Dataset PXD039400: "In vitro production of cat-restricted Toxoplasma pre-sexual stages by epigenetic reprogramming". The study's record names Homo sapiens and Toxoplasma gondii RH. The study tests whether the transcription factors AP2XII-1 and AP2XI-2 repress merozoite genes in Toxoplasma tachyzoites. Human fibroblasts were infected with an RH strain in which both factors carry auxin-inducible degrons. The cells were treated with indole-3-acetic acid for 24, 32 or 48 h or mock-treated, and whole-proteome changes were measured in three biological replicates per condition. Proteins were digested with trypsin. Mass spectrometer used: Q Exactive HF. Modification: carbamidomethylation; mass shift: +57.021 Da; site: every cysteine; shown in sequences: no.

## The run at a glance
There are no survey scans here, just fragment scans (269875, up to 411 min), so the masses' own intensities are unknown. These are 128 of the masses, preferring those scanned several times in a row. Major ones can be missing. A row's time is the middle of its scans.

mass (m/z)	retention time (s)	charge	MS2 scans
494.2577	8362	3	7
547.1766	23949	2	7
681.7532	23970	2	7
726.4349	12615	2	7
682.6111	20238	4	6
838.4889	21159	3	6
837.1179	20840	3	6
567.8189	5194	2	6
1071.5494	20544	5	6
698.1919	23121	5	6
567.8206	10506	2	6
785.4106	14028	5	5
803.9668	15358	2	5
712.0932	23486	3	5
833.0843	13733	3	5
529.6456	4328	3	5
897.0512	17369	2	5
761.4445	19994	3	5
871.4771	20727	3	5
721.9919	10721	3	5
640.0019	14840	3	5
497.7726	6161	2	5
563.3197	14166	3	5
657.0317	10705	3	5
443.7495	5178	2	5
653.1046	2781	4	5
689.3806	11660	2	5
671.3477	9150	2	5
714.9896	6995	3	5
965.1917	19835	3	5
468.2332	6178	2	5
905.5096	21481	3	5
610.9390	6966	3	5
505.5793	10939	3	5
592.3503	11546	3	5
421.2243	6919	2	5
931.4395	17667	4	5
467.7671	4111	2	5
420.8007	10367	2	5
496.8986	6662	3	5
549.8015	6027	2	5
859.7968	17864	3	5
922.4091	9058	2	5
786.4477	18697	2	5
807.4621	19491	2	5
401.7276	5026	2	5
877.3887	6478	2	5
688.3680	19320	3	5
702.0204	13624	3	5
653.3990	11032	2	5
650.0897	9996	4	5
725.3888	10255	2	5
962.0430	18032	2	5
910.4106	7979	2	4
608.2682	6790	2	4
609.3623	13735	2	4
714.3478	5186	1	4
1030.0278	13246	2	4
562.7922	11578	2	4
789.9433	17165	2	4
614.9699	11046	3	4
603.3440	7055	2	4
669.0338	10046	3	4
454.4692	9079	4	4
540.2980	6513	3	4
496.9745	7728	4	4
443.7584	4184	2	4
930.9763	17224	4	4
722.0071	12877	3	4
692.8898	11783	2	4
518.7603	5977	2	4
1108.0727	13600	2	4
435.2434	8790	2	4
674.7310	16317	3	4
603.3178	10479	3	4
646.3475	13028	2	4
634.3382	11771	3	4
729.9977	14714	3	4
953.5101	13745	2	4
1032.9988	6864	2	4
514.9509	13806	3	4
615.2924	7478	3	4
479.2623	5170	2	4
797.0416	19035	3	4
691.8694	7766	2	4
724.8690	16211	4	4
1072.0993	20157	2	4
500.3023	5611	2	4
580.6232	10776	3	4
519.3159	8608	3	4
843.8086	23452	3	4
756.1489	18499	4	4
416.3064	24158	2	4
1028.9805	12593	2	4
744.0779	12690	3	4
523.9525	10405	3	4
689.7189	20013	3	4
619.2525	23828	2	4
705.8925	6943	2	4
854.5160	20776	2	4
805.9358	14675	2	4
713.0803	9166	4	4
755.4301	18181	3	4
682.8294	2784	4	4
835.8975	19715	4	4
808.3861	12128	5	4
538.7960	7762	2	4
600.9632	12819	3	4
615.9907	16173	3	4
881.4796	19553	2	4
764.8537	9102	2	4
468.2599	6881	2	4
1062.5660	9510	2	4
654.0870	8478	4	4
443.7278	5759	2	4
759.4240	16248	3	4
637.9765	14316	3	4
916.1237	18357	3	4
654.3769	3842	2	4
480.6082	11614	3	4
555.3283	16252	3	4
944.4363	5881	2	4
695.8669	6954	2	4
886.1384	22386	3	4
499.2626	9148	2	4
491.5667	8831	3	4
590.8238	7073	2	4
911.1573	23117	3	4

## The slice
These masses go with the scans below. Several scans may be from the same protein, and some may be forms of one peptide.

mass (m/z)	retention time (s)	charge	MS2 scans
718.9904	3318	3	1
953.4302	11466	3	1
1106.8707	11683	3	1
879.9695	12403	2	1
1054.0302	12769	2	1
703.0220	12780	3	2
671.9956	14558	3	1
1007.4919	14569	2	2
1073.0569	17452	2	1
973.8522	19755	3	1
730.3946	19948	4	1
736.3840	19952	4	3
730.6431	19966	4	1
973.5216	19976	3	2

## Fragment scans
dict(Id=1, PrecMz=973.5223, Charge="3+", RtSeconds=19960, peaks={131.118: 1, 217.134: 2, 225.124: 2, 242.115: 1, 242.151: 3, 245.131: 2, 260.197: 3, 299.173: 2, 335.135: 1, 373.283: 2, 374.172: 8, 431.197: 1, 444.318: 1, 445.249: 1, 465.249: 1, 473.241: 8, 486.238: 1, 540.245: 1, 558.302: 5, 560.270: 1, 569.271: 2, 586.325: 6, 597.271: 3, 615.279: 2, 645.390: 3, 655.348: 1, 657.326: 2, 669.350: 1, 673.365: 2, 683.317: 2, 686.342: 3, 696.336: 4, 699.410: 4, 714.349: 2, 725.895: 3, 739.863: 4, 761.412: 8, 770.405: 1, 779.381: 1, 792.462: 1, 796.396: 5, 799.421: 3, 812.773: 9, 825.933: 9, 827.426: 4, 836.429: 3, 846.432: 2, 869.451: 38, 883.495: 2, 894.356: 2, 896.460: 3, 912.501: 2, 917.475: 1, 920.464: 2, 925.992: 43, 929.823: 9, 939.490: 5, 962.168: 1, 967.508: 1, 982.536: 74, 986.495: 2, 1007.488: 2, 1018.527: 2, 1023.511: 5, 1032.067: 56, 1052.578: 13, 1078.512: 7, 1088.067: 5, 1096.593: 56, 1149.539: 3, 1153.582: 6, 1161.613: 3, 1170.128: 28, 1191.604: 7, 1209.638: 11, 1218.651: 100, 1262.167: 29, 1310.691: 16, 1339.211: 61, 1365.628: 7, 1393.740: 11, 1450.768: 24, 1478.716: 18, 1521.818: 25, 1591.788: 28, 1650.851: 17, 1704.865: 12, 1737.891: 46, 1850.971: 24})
Putative peptide: LQGPSPFEVLLSEAGGQRPYFSNALLK
Assignment confidence: 0.99
Protein: Strictosidine synthase subfamily protein (TGRH88_014320, A0A7J6KBD1, Toxoplasma gondii)
Fragment matches: internal PF-CO = 217.13, b2-NH3+ = 225.12, internal GPS = 242.12, b2+ = 242.15, internal PF = 245.13, y2+ = 260.20, b3+ = 299.17, y3+ = 373.28, internal PFE = 374.17, y4+ = 444.32, b5-H2O+ = 465.25, internal PFEV = 473.24, internal PFEVL = 586.33, y6+ = 645.39, internal PSPFEV = 657.33, internal PFEVLL = 699.41, y13++ = 725.90, y14++ = 761.41, y7+ = 792.46, y15++ = 825.93, y16++ = 869.45, y17-NH3++ = 917.48, y17++ = 925.99, precursor-H2O+++ = 967.51, y18++ = 982.54, y19++ = 1032.07, y9+ = 1052.58, y20-NH3++ = 1088.07, y20++ = 1096.59, y21-NH3++ = 1161.61, y21++ = 1170.13, y22-H2O++ = 1209.64, y22++ = 1218.65, y23++ = 1262.17, y24++ = 1310.69, y25++ = 1339.21, y13+ = 1450.77, y14+ = 1521.82, y15+ = 1650.85, y16+ = 1737.89, y17+ = 1850.97

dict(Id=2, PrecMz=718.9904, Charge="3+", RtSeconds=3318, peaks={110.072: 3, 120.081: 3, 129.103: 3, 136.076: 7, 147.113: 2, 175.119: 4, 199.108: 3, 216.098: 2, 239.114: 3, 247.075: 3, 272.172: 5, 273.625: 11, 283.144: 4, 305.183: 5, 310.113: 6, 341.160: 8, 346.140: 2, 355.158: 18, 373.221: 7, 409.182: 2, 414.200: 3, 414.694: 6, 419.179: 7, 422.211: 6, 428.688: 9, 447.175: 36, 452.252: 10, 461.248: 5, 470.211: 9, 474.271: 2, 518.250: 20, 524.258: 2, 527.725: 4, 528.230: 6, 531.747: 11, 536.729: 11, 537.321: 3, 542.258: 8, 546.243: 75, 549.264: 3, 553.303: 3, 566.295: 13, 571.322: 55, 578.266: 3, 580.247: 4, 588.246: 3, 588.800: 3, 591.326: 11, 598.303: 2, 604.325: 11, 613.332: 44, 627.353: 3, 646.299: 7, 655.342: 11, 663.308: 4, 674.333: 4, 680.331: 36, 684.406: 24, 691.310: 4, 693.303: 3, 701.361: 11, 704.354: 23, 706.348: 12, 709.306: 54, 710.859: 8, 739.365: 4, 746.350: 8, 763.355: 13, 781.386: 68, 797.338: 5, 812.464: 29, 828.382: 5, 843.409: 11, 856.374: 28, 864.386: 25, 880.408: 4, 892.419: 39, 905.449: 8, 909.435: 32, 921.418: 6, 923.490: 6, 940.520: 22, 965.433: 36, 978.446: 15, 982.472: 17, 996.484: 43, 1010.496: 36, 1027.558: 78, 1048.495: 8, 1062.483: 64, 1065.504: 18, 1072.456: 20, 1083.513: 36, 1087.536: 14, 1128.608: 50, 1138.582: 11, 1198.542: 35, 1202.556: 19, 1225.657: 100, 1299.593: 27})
Putative peptide: HGDHVYFTDSSQTNNFGTK
Assignment confidence: 0.99
Protein: Strictosidine synthase subfamily protein (TGRH88_014320, A0A7J6KBD1, Toxoplasma gondii)
Fragment matches: Imm-H = 110.07, Imm-F = 120.08, y1-H2O+ = 129.10, Imm-Y = 136.08, y1+ = 147.11, internal SQ = 216.10, b5++ = 273.63, y3+ = 305.18, b3+ = 310.11, b6++ = 355.16, internal GDHV = 409.18, a4+ = 419.18, b7++ = 428.69, b4+ = 447.18, y4+ = 452.25, b8-H2O++ = 470.21, a5+ = 518.25, b9-H2O++ = 527.73, b5-H2O+ = 528.23, b9++ = 536.73, y10++ = 542.26, b5+ = 546.24, y5-NH3+ = 549.26, y5+ = 566.30, b10++ = 580.25, y6-NH3+ = 663.31, y6+ = 680.33, b6+ = 709.31, y7+ = 781.39, a7+ = 828.38, b7+ = 856.37, y8-NH3+ = 892.42, y8+ = 909.44, y9+ = 996.48, y10-H2O+ = 1065.50, b9+ = 1072.46, y10+ = 1083.51, y11+ = 1198.54, y12+ = 1299.59

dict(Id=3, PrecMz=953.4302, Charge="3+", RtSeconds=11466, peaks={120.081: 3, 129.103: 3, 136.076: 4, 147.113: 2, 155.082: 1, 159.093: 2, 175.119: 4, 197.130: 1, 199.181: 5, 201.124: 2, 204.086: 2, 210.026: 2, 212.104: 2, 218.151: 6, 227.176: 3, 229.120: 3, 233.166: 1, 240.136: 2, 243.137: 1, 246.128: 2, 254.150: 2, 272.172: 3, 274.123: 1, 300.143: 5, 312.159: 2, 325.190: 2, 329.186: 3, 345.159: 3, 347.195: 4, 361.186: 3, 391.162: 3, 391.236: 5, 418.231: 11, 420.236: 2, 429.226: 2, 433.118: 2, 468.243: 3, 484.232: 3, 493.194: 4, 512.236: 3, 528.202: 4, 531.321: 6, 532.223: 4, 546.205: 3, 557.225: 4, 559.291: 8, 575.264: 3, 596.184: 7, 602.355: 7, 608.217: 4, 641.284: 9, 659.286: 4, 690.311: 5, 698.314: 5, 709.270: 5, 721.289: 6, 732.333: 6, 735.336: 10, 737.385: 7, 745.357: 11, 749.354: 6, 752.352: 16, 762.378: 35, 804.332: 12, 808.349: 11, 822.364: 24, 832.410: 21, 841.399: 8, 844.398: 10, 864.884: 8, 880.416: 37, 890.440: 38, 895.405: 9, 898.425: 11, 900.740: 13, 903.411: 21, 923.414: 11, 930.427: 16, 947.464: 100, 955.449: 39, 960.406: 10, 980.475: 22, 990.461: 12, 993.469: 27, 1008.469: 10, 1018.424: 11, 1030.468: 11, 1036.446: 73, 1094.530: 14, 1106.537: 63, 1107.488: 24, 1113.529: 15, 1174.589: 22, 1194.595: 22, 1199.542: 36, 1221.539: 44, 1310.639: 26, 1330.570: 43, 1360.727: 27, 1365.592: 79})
Putative peptide: LLSDDDYVDIACLGSNCGGACALAEAK
Assignment confidence: 0.99
Protein: Strictosidine synthase subfamily protein (TGRH88_014320, A0A7J6KBD1, Toxoplasma gondii)
Fragment matches: y1-H2O+ = 129.10, Imm-Y = 136.08, y1+ = 147.11, a2+ = 199.18, y2-NH3+ = 201.12, y2+ = 218.15, b2+ = 227.18, internal DI = 229.12, internal CL-CO = 246.13, internal CL = 274.12, y3-H2O+ = 329.19, internal IAC = 345.16, y3+ = 347.20, y4+ = 418.23, internal SDDD = 433.12, internal DDYV = 493.19, y5+ = 531.32, y6+ = 602.36, b6-H2O+ = 641.28, b6+ = 659.29, y7-NH3+ = 745.36, y7+ = 762.38, b7-H2O+ = 804.33, b7+ = 822.36, y9+ = 890.44, b8-H2O+ = 903.41, y10-NH3+ = 930.43, y10+ = 947.46, b9-H2O+ = 1018.42, b9+ = 1036.45, y11+ = 1107.49, y12+ = 1221.54, y14+ = 1365.59

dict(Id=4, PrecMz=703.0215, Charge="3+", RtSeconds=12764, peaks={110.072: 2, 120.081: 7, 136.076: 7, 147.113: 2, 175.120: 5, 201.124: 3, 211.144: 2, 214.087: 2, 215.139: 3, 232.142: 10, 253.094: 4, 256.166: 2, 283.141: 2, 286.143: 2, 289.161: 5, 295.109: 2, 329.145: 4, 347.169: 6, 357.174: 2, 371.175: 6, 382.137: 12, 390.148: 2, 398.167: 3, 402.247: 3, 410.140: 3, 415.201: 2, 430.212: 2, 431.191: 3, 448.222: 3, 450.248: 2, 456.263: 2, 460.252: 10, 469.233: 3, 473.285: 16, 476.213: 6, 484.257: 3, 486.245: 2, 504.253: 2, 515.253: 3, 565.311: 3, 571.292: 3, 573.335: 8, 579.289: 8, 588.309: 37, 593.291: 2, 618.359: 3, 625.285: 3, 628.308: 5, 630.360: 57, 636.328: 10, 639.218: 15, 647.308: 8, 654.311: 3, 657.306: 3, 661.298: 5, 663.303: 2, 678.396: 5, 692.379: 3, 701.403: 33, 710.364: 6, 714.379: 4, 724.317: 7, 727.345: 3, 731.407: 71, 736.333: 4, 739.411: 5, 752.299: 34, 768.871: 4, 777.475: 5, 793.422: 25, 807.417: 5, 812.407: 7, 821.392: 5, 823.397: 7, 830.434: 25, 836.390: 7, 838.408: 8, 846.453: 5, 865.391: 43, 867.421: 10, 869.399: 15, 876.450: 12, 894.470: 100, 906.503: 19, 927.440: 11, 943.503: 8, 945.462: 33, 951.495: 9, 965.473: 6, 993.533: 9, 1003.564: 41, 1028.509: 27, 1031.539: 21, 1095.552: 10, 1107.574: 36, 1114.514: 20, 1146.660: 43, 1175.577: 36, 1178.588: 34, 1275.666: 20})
Putative peptide: GAEAFLQDPAGGVYTGLIDGR
Assignment confidence: 0.99
Protein: Strictosidine synthase subfamily protein (TGRH88_014320, A0A7J6KBD1, Toxoplasma gondii)
Fragment matches: Imm-F = 120.08, Imm-Y = 136.08, y1+ = 175.12, y2+ = 232.14, internal PAGG = 283.14, internal IDG = 286.14, b4+ = 329.15, y3+ = 347.17, a5+ = 448.22, y4+ = 460.25, b5+ = 476.21, b6-H2O+ = 571.29, y5+ = 573.34, y6+ = 630.36, y7-NH3+ = 714.38, y7+ = 731.41, y16-H2O++ = 807.42, y8-H2O+ = 876.45, y8+ = 894.47, y9+ = 993.53, y11+ = 1107.57, b12+ = 1114.51, y13+ = 1275.67

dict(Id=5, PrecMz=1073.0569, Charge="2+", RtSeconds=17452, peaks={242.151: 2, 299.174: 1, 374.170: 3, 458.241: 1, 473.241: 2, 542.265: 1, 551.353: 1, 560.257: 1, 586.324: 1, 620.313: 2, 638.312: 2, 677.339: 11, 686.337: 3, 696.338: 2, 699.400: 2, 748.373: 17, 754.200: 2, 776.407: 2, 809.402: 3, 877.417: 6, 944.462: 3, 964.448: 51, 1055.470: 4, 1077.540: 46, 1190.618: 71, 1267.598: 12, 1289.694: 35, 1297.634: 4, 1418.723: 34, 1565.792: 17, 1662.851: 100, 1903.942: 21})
Compared with scan 1, the neutral mass is about 773.45 Da lighter. The peaks in common include that scan's b2+ and b3+. Moved by the same mass: that scan's y14+ to 748.37 (y7+ here), y15+ to 877.42 (y8+ here), y16+ to 964.45 (y9+ here), y17+ to 1077.54 (y10+ here).
Putative peptide: LQGPSPFEVLLSEAGGQRPY
Assignment confidence: 0.99
Protein: Strictosidine synthase subfamily protein (TGRH88_014320, A0A7J6KBD1, Toxoplasma gondii)
Fragment matches: b2+ = 242.15, b3+ = 299.17, internal PFE = 374.17, internal PFEV = 473.24, internal PFEVL = 586.32, y5+ = 620.31, y6+ = 677.34, y7+ = 748.37, y8+ = 877.42, y9+ = 964.45, y10+ = 1077.54, y11+ = 1190.62, y12+ = 1289.69, y13+ = 1418.72, y14+ = 1565.79, y15+ = 1662.85, y18+ = 1903.94

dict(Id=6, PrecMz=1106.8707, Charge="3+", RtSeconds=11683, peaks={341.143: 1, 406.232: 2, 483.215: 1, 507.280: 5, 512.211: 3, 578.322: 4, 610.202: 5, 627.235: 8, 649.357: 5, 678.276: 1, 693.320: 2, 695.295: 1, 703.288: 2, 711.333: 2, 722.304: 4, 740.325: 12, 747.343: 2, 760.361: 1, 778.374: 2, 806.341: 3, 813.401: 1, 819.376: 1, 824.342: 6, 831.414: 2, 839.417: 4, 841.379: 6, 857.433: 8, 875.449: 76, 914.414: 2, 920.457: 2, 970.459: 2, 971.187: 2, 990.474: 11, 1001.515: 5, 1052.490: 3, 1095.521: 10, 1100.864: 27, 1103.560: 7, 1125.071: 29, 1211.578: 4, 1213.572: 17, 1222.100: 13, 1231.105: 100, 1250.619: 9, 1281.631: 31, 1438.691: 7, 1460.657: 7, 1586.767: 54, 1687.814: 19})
Putative peptide: QTEGNNLTPDSCSRPLGLQFLDPEAATGTTK
Assignment confidence: 0.90
Protein: Strictosidine synthase subfamily protein (TGRH88_014320, A0A7J6KBD1, Toxoplasma gondii)
Fragment matches: b3-H2O+ = 341.14, y4+ = 406.23, y5+ = 507.28, b5-H2O+ = 512.21, y6+ = 578.32, b6-NH3+ = 627.24, y7+ = 649.36, internal PDSCSR = 703.29, b7-NH3+ = 740.33, b8-NH3+ = 841.38, y9-H2O+ = 857.43, y9+ = 875.45, b17++ = 914.41, y10+ = 990.47, precursor-H2O+++ = 1100.86, y11+ = 1103.56, y21++ = 1125.07, b22-H2O++ = 1213.57, y23-H2O++ = 1222.10, y23++ = 1231.11, y12+ = 1250.62, y24++ = 1281.63, b30++ = 1586.77

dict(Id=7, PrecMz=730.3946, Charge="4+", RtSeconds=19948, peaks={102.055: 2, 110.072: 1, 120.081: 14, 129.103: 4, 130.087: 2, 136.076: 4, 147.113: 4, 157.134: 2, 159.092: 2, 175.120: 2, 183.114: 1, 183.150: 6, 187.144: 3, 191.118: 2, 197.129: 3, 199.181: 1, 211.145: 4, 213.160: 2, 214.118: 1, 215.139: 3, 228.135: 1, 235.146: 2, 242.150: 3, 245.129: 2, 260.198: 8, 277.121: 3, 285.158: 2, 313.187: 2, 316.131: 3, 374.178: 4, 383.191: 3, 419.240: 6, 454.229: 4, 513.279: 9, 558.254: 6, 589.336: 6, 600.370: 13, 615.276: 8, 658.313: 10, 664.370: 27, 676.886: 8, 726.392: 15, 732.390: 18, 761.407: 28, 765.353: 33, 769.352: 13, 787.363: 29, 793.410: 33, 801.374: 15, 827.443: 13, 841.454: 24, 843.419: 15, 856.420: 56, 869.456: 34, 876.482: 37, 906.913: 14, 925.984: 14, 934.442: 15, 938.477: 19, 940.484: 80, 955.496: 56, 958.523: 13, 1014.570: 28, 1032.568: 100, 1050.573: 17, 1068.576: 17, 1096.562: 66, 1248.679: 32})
Same neutral mass as scan 1, in a different charge state and at about the same time. The peaks in common include scan 1's b2+, y2+, y14++, y16++ and y17++.
Putative peptide: LQGPSPFEVLLSEAGGQRPYFSNALLK
Assignment confidence: 0.90
Protein: Strictosidine synthase subfamily protein (TGRH88_014320, A0A7J6KBD1, Toxoplasma gondii)
Fragment matches: Imm-E = 102.06, Imm-F = 120.08, y1-H2O+ = 129.10, y1-NH3+ = 130.09, Imm-Y = 136.08, y1+ = 147.11, y3++ = 187.14, b2+ = 242.15, y2+ = 260.20, internal PSPFE = 558.25, y14++ = 761.41, b8+ = 856.42, y16++ = 869.46, y17++ = 925.98, b9-NH3+ = 938.48, b9+ = 955.50, b10-H2O+ = 1050.57, b10+ = 1068.58

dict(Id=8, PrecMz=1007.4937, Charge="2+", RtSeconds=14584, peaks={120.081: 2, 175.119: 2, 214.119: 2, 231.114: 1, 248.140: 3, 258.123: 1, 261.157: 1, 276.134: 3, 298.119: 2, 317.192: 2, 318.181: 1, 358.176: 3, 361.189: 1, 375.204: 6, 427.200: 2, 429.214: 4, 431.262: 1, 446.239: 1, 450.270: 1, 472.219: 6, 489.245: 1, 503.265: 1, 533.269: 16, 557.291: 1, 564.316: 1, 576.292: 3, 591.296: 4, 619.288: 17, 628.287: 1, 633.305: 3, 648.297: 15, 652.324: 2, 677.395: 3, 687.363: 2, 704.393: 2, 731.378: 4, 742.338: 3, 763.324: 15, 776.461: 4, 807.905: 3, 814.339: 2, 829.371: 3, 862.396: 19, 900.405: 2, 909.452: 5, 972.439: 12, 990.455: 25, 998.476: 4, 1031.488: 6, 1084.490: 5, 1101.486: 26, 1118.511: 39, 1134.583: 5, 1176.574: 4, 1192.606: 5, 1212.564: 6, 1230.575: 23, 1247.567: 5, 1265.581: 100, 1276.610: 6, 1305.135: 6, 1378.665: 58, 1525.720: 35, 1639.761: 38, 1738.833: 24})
Putative peptide: QFVNFLFQQVDDSEAAR
Assignment confidence: 0.99
Protein: Strictosidine synthase subfamily protein (TGRH88_014320, A0A7J6KBD1, Toxoplasma gondii)
Fragment matches: Imm-F = 120.08, y1+ = 175.12, internal VN = 214.12, a2+ = 248.14, b2-H2O+ = 258.12, b2+ = 276.13, y3+ = 317.19, b3-NH3+ = 358.18, internal FVN = 361.19, b3+ = 375.20, y4-NH3+ = 429.21, y4+ = 446.24, b4-NH3+ = 472.22, b4+ = 489.25, internal FQQV = 503.27, y5+ = 533.27, b5-NH3+ = 619.29, y6+ = 648.30, b6-H2O+ = 731.38, y7+ = 763.32, y8+ = 862.40, y9-H2O+ = 972.44, y9+ = 990.46, precursor-H2O++ = 998.48, y10-NH3+ = 1101.49, y10+ = 1118.51, b9-H2O+ = 1134.58, y11-H2O+ = 1247.57, y11+ = 1265.58, y12+ = 1378.67, y13+ = 1525.72, y14+ = 1639.76, y15+ = 1738.83

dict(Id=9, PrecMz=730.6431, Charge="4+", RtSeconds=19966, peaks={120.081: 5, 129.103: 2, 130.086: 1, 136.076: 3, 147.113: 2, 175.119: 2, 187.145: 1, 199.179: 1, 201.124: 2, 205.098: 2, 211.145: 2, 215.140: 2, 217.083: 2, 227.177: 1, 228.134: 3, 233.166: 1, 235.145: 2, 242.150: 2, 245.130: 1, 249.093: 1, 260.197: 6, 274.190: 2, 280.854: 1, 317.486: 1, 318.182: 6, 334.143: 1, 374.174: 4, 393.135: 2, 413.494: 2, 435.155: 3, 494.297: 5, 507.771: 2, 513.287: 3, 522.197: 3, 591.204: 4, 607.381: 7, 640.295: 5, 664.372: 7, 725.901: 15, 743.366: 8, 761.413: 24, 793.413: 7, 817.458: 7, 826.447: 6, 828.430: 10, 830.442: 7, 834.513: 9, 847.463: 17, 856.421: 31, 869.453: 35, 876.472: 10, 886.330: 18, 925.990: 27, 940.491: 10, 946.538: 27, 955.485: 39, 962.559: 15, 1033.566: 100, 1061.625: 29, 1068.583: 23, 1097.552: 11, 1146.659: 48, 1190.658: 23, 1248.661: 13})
Putative peptide: LQGPSPFEVLLSEAGGQRPYFSNALLK as its M+1 isotope
Assignment confidence: 0.90
Protein: Strictosidine synthase subfamily protein (TGRH88_014320, A0A7J6KBD1, Toxoplasma gondii)
Fragment matches: Imm-F = 120.08, y1-H2O+ = 129.10, y1-NH3+ = 130.09, Imm-Y = 136.08, y1+ = 147.11, y3++ = 187.15, b2+ = 242.15, y2+ = 260.20, internal PFE = 374.17, y13++ = 725.90, y14++ = 761.41, a8+ = 828.43, b8+ = 856.42, y16++ = 869.45, y17++ = 925.99, b9+ = 955.49, b10+ = 1068.58, y10-H2O+ = 1190.66

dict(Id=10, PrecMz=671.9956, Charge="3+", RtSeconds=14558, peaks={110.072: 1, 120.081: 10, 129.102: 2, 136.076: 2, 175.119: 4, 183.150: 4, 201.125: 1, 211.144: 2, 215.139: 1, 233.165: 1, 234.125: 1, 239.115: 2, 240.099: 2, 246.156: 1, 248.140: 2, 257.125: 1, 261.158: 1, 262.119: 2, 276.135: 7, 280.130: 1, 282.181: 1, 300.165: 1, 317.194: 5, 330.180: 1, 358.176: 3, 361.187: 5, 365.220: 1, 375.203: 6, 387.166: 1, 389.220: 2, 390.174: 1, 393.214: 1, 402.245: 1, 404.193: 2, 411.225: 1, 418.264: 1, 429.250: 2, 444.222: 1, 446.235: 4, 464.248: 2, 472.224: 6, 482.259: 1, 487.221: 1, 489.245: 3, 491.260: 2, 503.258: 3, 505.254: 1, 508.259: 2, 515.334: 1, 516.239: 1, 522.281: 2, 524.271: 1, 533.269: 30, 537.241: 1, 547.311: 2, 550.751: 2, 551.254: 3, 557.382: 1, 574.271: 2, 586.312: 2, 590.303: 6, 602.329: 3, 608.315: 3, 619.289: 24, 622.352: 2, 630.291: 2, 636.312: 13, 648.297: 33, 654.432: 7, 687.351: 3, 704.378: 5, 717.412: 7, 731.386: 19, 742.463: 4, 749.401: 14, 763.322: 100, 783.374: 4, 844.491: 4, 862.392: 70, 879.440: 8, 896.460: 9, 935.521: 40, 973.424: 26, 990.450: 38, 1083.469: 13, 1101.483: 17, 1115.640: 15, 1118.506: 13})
The same neutral mass as scan 8, at another charge and at about the same time. Shared peaks include that scan's y3+, y4+, y5+, y6+, y7+, y8+, y9+ and y10+.
Putative peptide: QFVNFLFQQVDDSEAAR
Assignment confidence: 0.99
Protein: Strictosidine synthase subfamily protein (TGRH88_014320, A0A7J6KBD1, Toxoplasma gondii)
Fragment matches: Imm-F = 120.08, y1+ = 175.12, internal FL-CO = 233.17, internal NF-CO = 234.13, y2+ = 246.16, a2+ = 248.14, internal QQ = 257.13, internal FL = 261.16, internal NF = 262.12, b2+ = 276.14, y3-NH3+ = 300.17, y3+ = 317.19, b3-NH3+ = 358.18, internal FVN = 361.19, b3+ = 375.20, internal LFQ = 389.22, internal FQQ = 404.19, y4+ = 446.24, b4-NH3+ = 472.22, y9-NH3++ = 487.22, b4+ = 489.25, internal FVNF = 508.26, y5-NH3+ = 516.24, y5+ = 533.27, y10-H2O++ = 550.75, y10-H2O++ isotope = 551.25, b5-NH3+ = 619.29, y6-H2O+ = 630.29, b5+ = 636.31, y6+ = 648.30, b6-H2O+ = 731.39, b6+ = 749.40, y7+ = 763.32, y8+ = 862.39, b7-NH3+ = 879.44, b7+ = 896.46, y9-NH3+ = 973.42, y9+ = 990.45, y10-NH3+ = 1101.48, y10+ = 1118.51

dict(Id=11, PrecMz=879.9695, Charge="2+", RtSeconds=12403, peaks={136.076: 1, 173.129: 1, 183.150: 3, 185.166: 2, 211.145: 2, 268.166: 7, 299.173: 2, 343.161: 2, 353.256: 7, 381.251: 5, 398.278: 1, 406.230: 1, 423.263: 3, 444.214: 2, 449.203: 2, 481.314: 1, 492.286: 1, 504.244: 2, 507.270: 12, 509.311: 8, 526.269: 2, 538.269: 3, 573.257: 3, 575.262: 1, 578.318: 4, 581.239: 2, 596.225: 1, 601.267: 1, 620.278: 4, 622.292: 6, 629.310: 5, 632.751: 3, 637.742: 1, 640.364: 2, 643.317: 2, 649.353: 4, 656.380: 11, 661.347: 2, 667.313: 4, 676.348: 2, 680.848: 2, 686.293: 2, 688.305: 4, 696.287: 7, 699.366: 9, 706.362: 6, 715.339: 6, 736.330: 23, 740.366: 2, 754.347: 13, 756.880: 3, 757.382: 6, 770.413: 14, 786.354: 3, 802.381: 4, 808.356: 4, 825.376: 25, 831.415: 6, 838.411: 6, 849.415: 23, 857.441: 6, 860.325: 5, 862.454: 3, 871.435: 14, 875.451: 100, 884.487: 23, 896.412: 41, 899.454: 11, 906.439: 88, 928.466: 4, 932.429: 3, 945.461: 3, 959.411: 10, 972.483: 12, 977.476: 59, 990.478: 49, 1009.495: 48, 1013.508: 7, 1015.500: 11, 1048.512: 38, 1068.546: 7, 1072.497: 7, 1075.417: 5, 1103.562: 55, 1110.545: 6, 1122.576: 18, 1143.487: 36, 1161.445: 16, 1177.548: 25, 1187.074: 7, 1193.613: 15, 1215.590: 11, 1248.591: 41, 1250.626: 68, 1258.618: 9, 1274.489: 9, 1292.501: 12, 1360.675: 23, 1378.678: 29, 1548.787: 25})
Against scan 6, the neutral mass is about 1559.67 Da lighter. Recurring here: that scan's y4+, y5+, y6+, y7+, y9+, y10+, y11+ and y12+.
Putative peptide: PLGLQFLDPEAATGTTK
Assignment confidence: 0.99
Protein: Strictosidine synthase subfamily protein (TGRH88_014320, A0A7J6KBD1, Toxoplasma gondii)
Fragment matches: a2+ = 183.15, b2+ = 211.15, b3+ = 268.17, internal GLQ = 299.17, a4+ = 353.26, b4+ = 381.25, y4+ = 406.23, a5+ = 481.31, b5-NH3+ = 492.29, internal QFLD = 504.24, y5+ = 507.27, b5+ = 509.31, y6+ = 578.32, y7+ = 649.35, b6+ = 656.38, y13-H2O++ = 680.85, y9-H2O+ = 857.44, y9+ = 875.45, b8+ = 884.49, y10+ = 990.48, y11+ = 1103.56, y12+ = 1250.63, y13-H2O+ = 1360.68, y13+ = 1378.68, y15+ = 1548.79

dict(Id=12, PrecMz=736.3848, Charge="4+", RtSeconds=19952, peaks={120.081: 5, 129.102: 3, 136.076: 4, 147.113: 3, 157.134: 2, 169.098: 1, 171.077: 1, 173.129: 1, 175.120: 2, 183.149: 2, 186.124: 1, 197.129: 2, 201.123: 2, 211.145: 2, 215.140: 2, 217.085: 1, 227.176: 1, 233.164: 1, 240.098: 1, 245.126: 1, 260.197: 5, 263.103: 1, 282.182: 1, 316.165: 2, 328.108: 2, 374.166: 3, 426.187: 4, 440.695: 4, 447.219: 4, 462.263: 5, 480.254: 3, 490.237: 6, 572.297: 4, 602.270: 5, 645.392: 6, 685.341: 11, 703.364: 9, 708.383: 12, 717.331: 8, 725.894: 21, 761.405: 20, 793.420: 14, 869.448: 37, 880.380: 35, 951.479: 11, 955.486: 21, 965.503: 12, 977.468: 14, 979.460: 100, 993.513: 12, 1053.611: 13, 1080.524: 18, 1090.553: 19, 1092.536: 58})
Putative peptide: LQGPSPFEVLLSEAGGQRPYFSNALLK + an aluminium ion in place of three protons (+23.958 Da) (site open)
Assignment confidence: 0.40
Protein: Strictosidine synthase subfamily protein (TGRH88_014320, A0A7J6KBD1, Toxoplasma gondii), if the peptide is right
Fragment matches: Imm-F = 120.08, y1-H2O+ = 129.10, Imm-Y = 136.08, y1+ = 147.11, internal LS-CO = 173.13, internal LS = 201.12, internal LL = 227.18, y2+ = 260.20, y6+ = 645.39, y13++ = 725.89, y14++ = 761.41, y16++ = 869.45, b8+ = 880.38, b10+ = 1092.54

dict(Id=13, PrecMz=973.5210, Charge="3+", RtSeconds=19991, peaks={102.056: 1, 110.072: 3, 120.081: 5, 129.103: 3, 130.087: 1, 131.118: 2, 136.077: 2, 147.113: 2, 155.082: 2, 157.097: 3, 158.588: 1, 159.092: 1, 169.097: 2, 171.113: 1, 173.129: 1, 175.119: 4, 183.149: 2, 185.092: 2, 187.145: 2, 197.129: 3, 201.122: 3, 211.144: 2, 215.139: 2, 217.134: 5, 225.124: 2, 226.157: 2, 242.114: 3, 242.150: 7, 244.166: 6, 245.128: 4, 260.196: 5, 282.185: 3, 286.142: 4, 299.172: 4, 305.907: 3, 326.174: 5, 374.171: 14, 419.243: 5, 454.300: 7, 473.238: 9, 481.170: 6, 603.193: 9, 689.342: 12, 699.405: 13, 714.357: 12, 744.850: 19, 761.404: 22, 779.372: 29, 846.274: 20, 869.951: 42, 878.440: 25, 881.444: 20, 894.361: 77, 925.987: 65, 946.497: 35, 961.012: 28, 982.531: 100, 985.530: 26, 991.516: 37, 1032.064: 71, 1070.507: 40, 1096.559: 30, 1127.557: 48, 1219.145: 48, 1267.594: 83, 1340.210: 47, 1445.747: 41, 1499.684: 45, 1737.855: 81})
Same precursor as scan 1. Recurring here: that scan's b2+, b3+, y2+, y14++, y17++ and y19++.
Putative peptide: LQGPSPFEVLLSEAGGQRPYFSNALLK
Assignment confidence: 0.90
Protein: Strictosidine synthase subfamily protein (TGRH88_014320, A0A7J6KBD1, Toxoplasma gondii)
Fragment matches: Imm-E = 102.06, Imm-F = 120.08, y1-H2O+ = 129.10, y1-NH3+ = 130.09, Imm-Y = 136.08, y1+ = 147.11, y3++ = 187.15, b2-NH3+ = 225.12, internal GPS = 242.11, b2+ = 242.15, y2+ = 260.20, b3+ = 299.17, internal PFE = 374.17, internal PFEV = 473.24, internal PFEVLL = 699.41, y14++ = 761.40, y17++ = 925.99, b19++ = 982.53, y19++ = 1032.06

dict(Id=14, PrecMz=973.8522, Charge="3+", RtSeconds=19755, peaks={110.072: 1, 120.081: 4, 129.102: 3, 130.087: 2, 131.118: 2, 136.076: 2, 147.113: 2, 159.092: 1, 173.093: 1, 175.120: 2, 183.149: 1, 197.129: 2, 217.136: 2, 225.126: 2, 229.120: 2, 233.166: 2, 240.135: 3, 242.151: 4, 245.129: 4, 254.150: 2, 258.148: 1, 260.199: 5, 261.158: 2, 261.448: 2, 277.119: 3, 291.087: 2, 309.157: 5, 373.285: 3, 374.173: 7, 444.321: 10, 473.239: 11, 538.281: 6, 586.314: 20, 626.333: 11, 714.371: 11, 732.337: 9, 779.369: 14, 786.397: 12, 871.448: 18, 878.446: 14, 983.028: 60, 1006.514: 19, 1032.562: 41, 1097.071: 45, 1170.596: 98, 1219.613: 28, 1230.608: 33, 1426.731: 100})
Relative to scan 7, this peptide measures about 0.99 Da heavier. Recurring here: scan 7's b2+, y1+ and y2+.
Putative peptide: LQGPSPFEVLLSEAGGQRPYFSN(deam)ALLK
Assignment confidence: 0.85
Protein: Strictosidine synthase subfamily protein (TGRH88_014320, A0A7J6KBD1, Toxoplasma gondii)
Fragment matches: Imm-F = 120.08, y1-H2O+ = 129.10, y1-NH3+ = 130.09, Imm-Y = 136.08, y1+ = 147.11, internal PF-CO = 217.14, b2-NH3+ = 225.13, internal EV = 229.12, b2+ = 242.15, internal PF = 245.13, y2+ = 260.20, internal FE = 277.12, y3+ = 373.29, internal PFE = 374.17, y4+ = 444.32, internal PFEV = 473.24, y18++ = 983.03, y19++ = 1032.56, y20++ = 1097.07

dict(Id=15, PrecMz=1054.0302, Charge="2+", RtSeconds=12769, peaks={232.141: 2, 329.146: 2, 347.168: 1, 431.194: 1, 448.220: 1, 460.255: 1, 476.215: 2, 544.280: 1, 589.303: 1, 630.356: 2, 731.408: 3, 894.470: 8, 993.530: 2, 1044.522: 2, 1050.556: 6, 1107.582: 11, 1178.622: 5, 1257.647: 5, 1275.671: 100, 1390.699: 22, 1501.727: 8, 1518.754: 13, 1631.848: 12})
The same neutral mass as scan 4, at another charge and at about the same time. Shared peaks include that scan's y3+, y4+, y6+, y7+, y8+, y9+, y11+ and y13+.
Putative peptide: GAEAFLQDPAGGVYTGLIDGR
Assignment confidence: 0.99
Protein: Strictosidine synthase subfamily protein (TGRH88_014320, A0A7J6KBD1, Toxoplasma gondii)
Fragment matches: y2+ = 232.14, b4+ = 329.15, y3+ = 347.17, a5+ = 448.22, y4+ = 460.26, b5+ = 476.22, b6+ = 589.30, y6+ = 630.36, y7+ = 731.41, y8+ = 894.47, y9+ = 993.53, y10+ = 1050.56, y11+ = 1107.58, y12+ = 1178.62, y13-H2O+ = 1257.65, y13+ = 1275.67, y14+ = 1390.70, y15-NH3+ = 1501.73, y15+ = 1518.75, y16+ = 1631.85

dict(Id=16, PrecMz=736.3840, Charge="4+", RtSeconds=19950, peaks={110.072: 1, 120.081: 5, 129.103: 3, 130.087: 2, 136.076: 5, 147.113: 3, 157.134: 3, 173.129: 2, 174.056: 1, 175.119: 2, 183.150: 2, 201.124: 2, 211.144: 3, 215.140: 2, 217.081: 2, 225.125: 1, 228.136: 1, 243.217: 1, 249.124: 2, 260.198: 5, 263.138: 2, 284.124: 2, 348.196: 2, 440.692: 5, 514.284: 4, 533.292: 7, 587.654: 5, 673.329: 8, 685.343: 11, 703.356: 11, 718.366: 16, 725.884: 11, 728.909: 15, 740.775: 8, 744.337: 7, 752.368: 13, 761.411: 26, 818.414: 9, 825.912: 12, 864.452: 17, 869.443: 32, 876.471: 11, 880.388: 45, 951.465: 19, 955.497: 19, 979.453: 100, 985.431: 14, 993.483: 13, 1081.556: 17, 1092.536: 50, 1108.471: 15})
Putative peptide: LQGPSPFEVLLSEAGGQRPYFSNALLK + an aluminium ion in place of three protons (+23.958 Da) (site open)
Assignment confidence: 0.40
Protein: Strictosidine synthase subfamily protein (TGRH88_014320, A0A7J6KBD1, Toxoplasma gondii), if the peptide is right
Fragment matches: Imm-F = 120.08, y1-H2O+ = 129.10, y1-NH3+ = 130.09, Imm-Y = 136.08, y1+ = 147.11, internal LS-CO = 173.13, internal LS = 201.12, internal SE = 217.08, b2-NH3+ = 225.13, y2+ = 260.20, y13++ = 725.88, y14++ = 761.41, y16++ = 869.44, b8+ = 880.39, b9+ = 979.45, b10+ = 1092.54

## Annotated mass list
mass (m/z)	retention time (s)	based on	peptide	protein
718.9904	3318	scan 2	HGDHVYFTDSSQTNNFGTK	Strictosidine synthase subfamily protein (A0A7J6KBD1)
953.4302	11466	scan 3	LLSDDDYVDIACLGSNCGGACALAEAK	Strictosidine synthase subfamily protein (A0A7J6KBD1)
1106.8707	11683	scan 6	QTEGNNLTPDSCSRPLGLQFLDPEAATGTTK	Strictosidine synthase subfamily protein (A0A7J6KBD1)
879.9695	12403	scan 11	PLGLQFLDPEAATGTTK	Strictosidine synthase subfamily protein (A0A7J6KBD1)
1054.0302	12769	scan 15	GAEAFLQDPAGGVYTGLIDGR	Strictosidine synthase subfamily protein (A0A7J6KBD1)
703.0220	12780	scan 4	GAEAFLQDPAGGVYTGLIDGR	Strictosidine synthase subfamily protein (A0A7J6KBD1)
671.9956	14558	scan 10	QFVNFLFQQVDDSEAAR	Strictosidine synthase subfamily protein (A0A7J6KBD1)
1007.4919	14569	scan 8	QFVNFLFQQVDDSEAAR	Strictosidine synthase subfamily protein (A0A7J6KBD1)
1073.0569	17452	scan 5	LQGPSPFEVLLSEAGGQRPY	Strictosidine synthase subfamily protein (A0A7J6KBD1)
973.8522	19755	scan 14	LQGPSPFEVLLSEAGGQRPYFSN(deam)ALLK	Strictosidine synthase subfamily protein (A0A7J6KBD1)
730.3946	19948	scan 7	LQGPSPFEVLLSEAGGQRPYFSNALLK	Strictosidine synthase subfamily protein (A0A7J6KBD1)
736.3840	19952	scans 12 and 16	LQGPSPFEVLLSEAGGQRPYFSNALLK with an aluminium ion in place of three protons (+23.958 Da) (unlocalised) (only a guess)	Strictosidine synthase subfamily protein (A0A7J6KBD1), if the peptide is right
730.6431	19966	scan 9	LQGPSPFEVLLSEAGGQRPYFSNALLK as its M+1 isotope	Strictosidine synthase subfamily protein (A0A7J6KBD1)
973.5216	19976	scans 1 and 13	LQGPSPFEVLLSEAGGQRPYFSNALLK	Strictosidine synthase subfamily protein (A0A7J6KBD1)

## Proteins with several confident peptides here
- Scans 1, 2, 3, 4, 5, 6, 7, 8, 9, 10, 11, 13, 14 and 15: 8 peptides of Strictosidine synthase subfamily protein (TGRH88_014320, A0A7J6KBD1, Toxoplasma gondii). These scans cover residues 28-44, 69-89, 93-119, 122-152 and 177-222 of its 456 residues. Scans 12 and 16 may belong here too.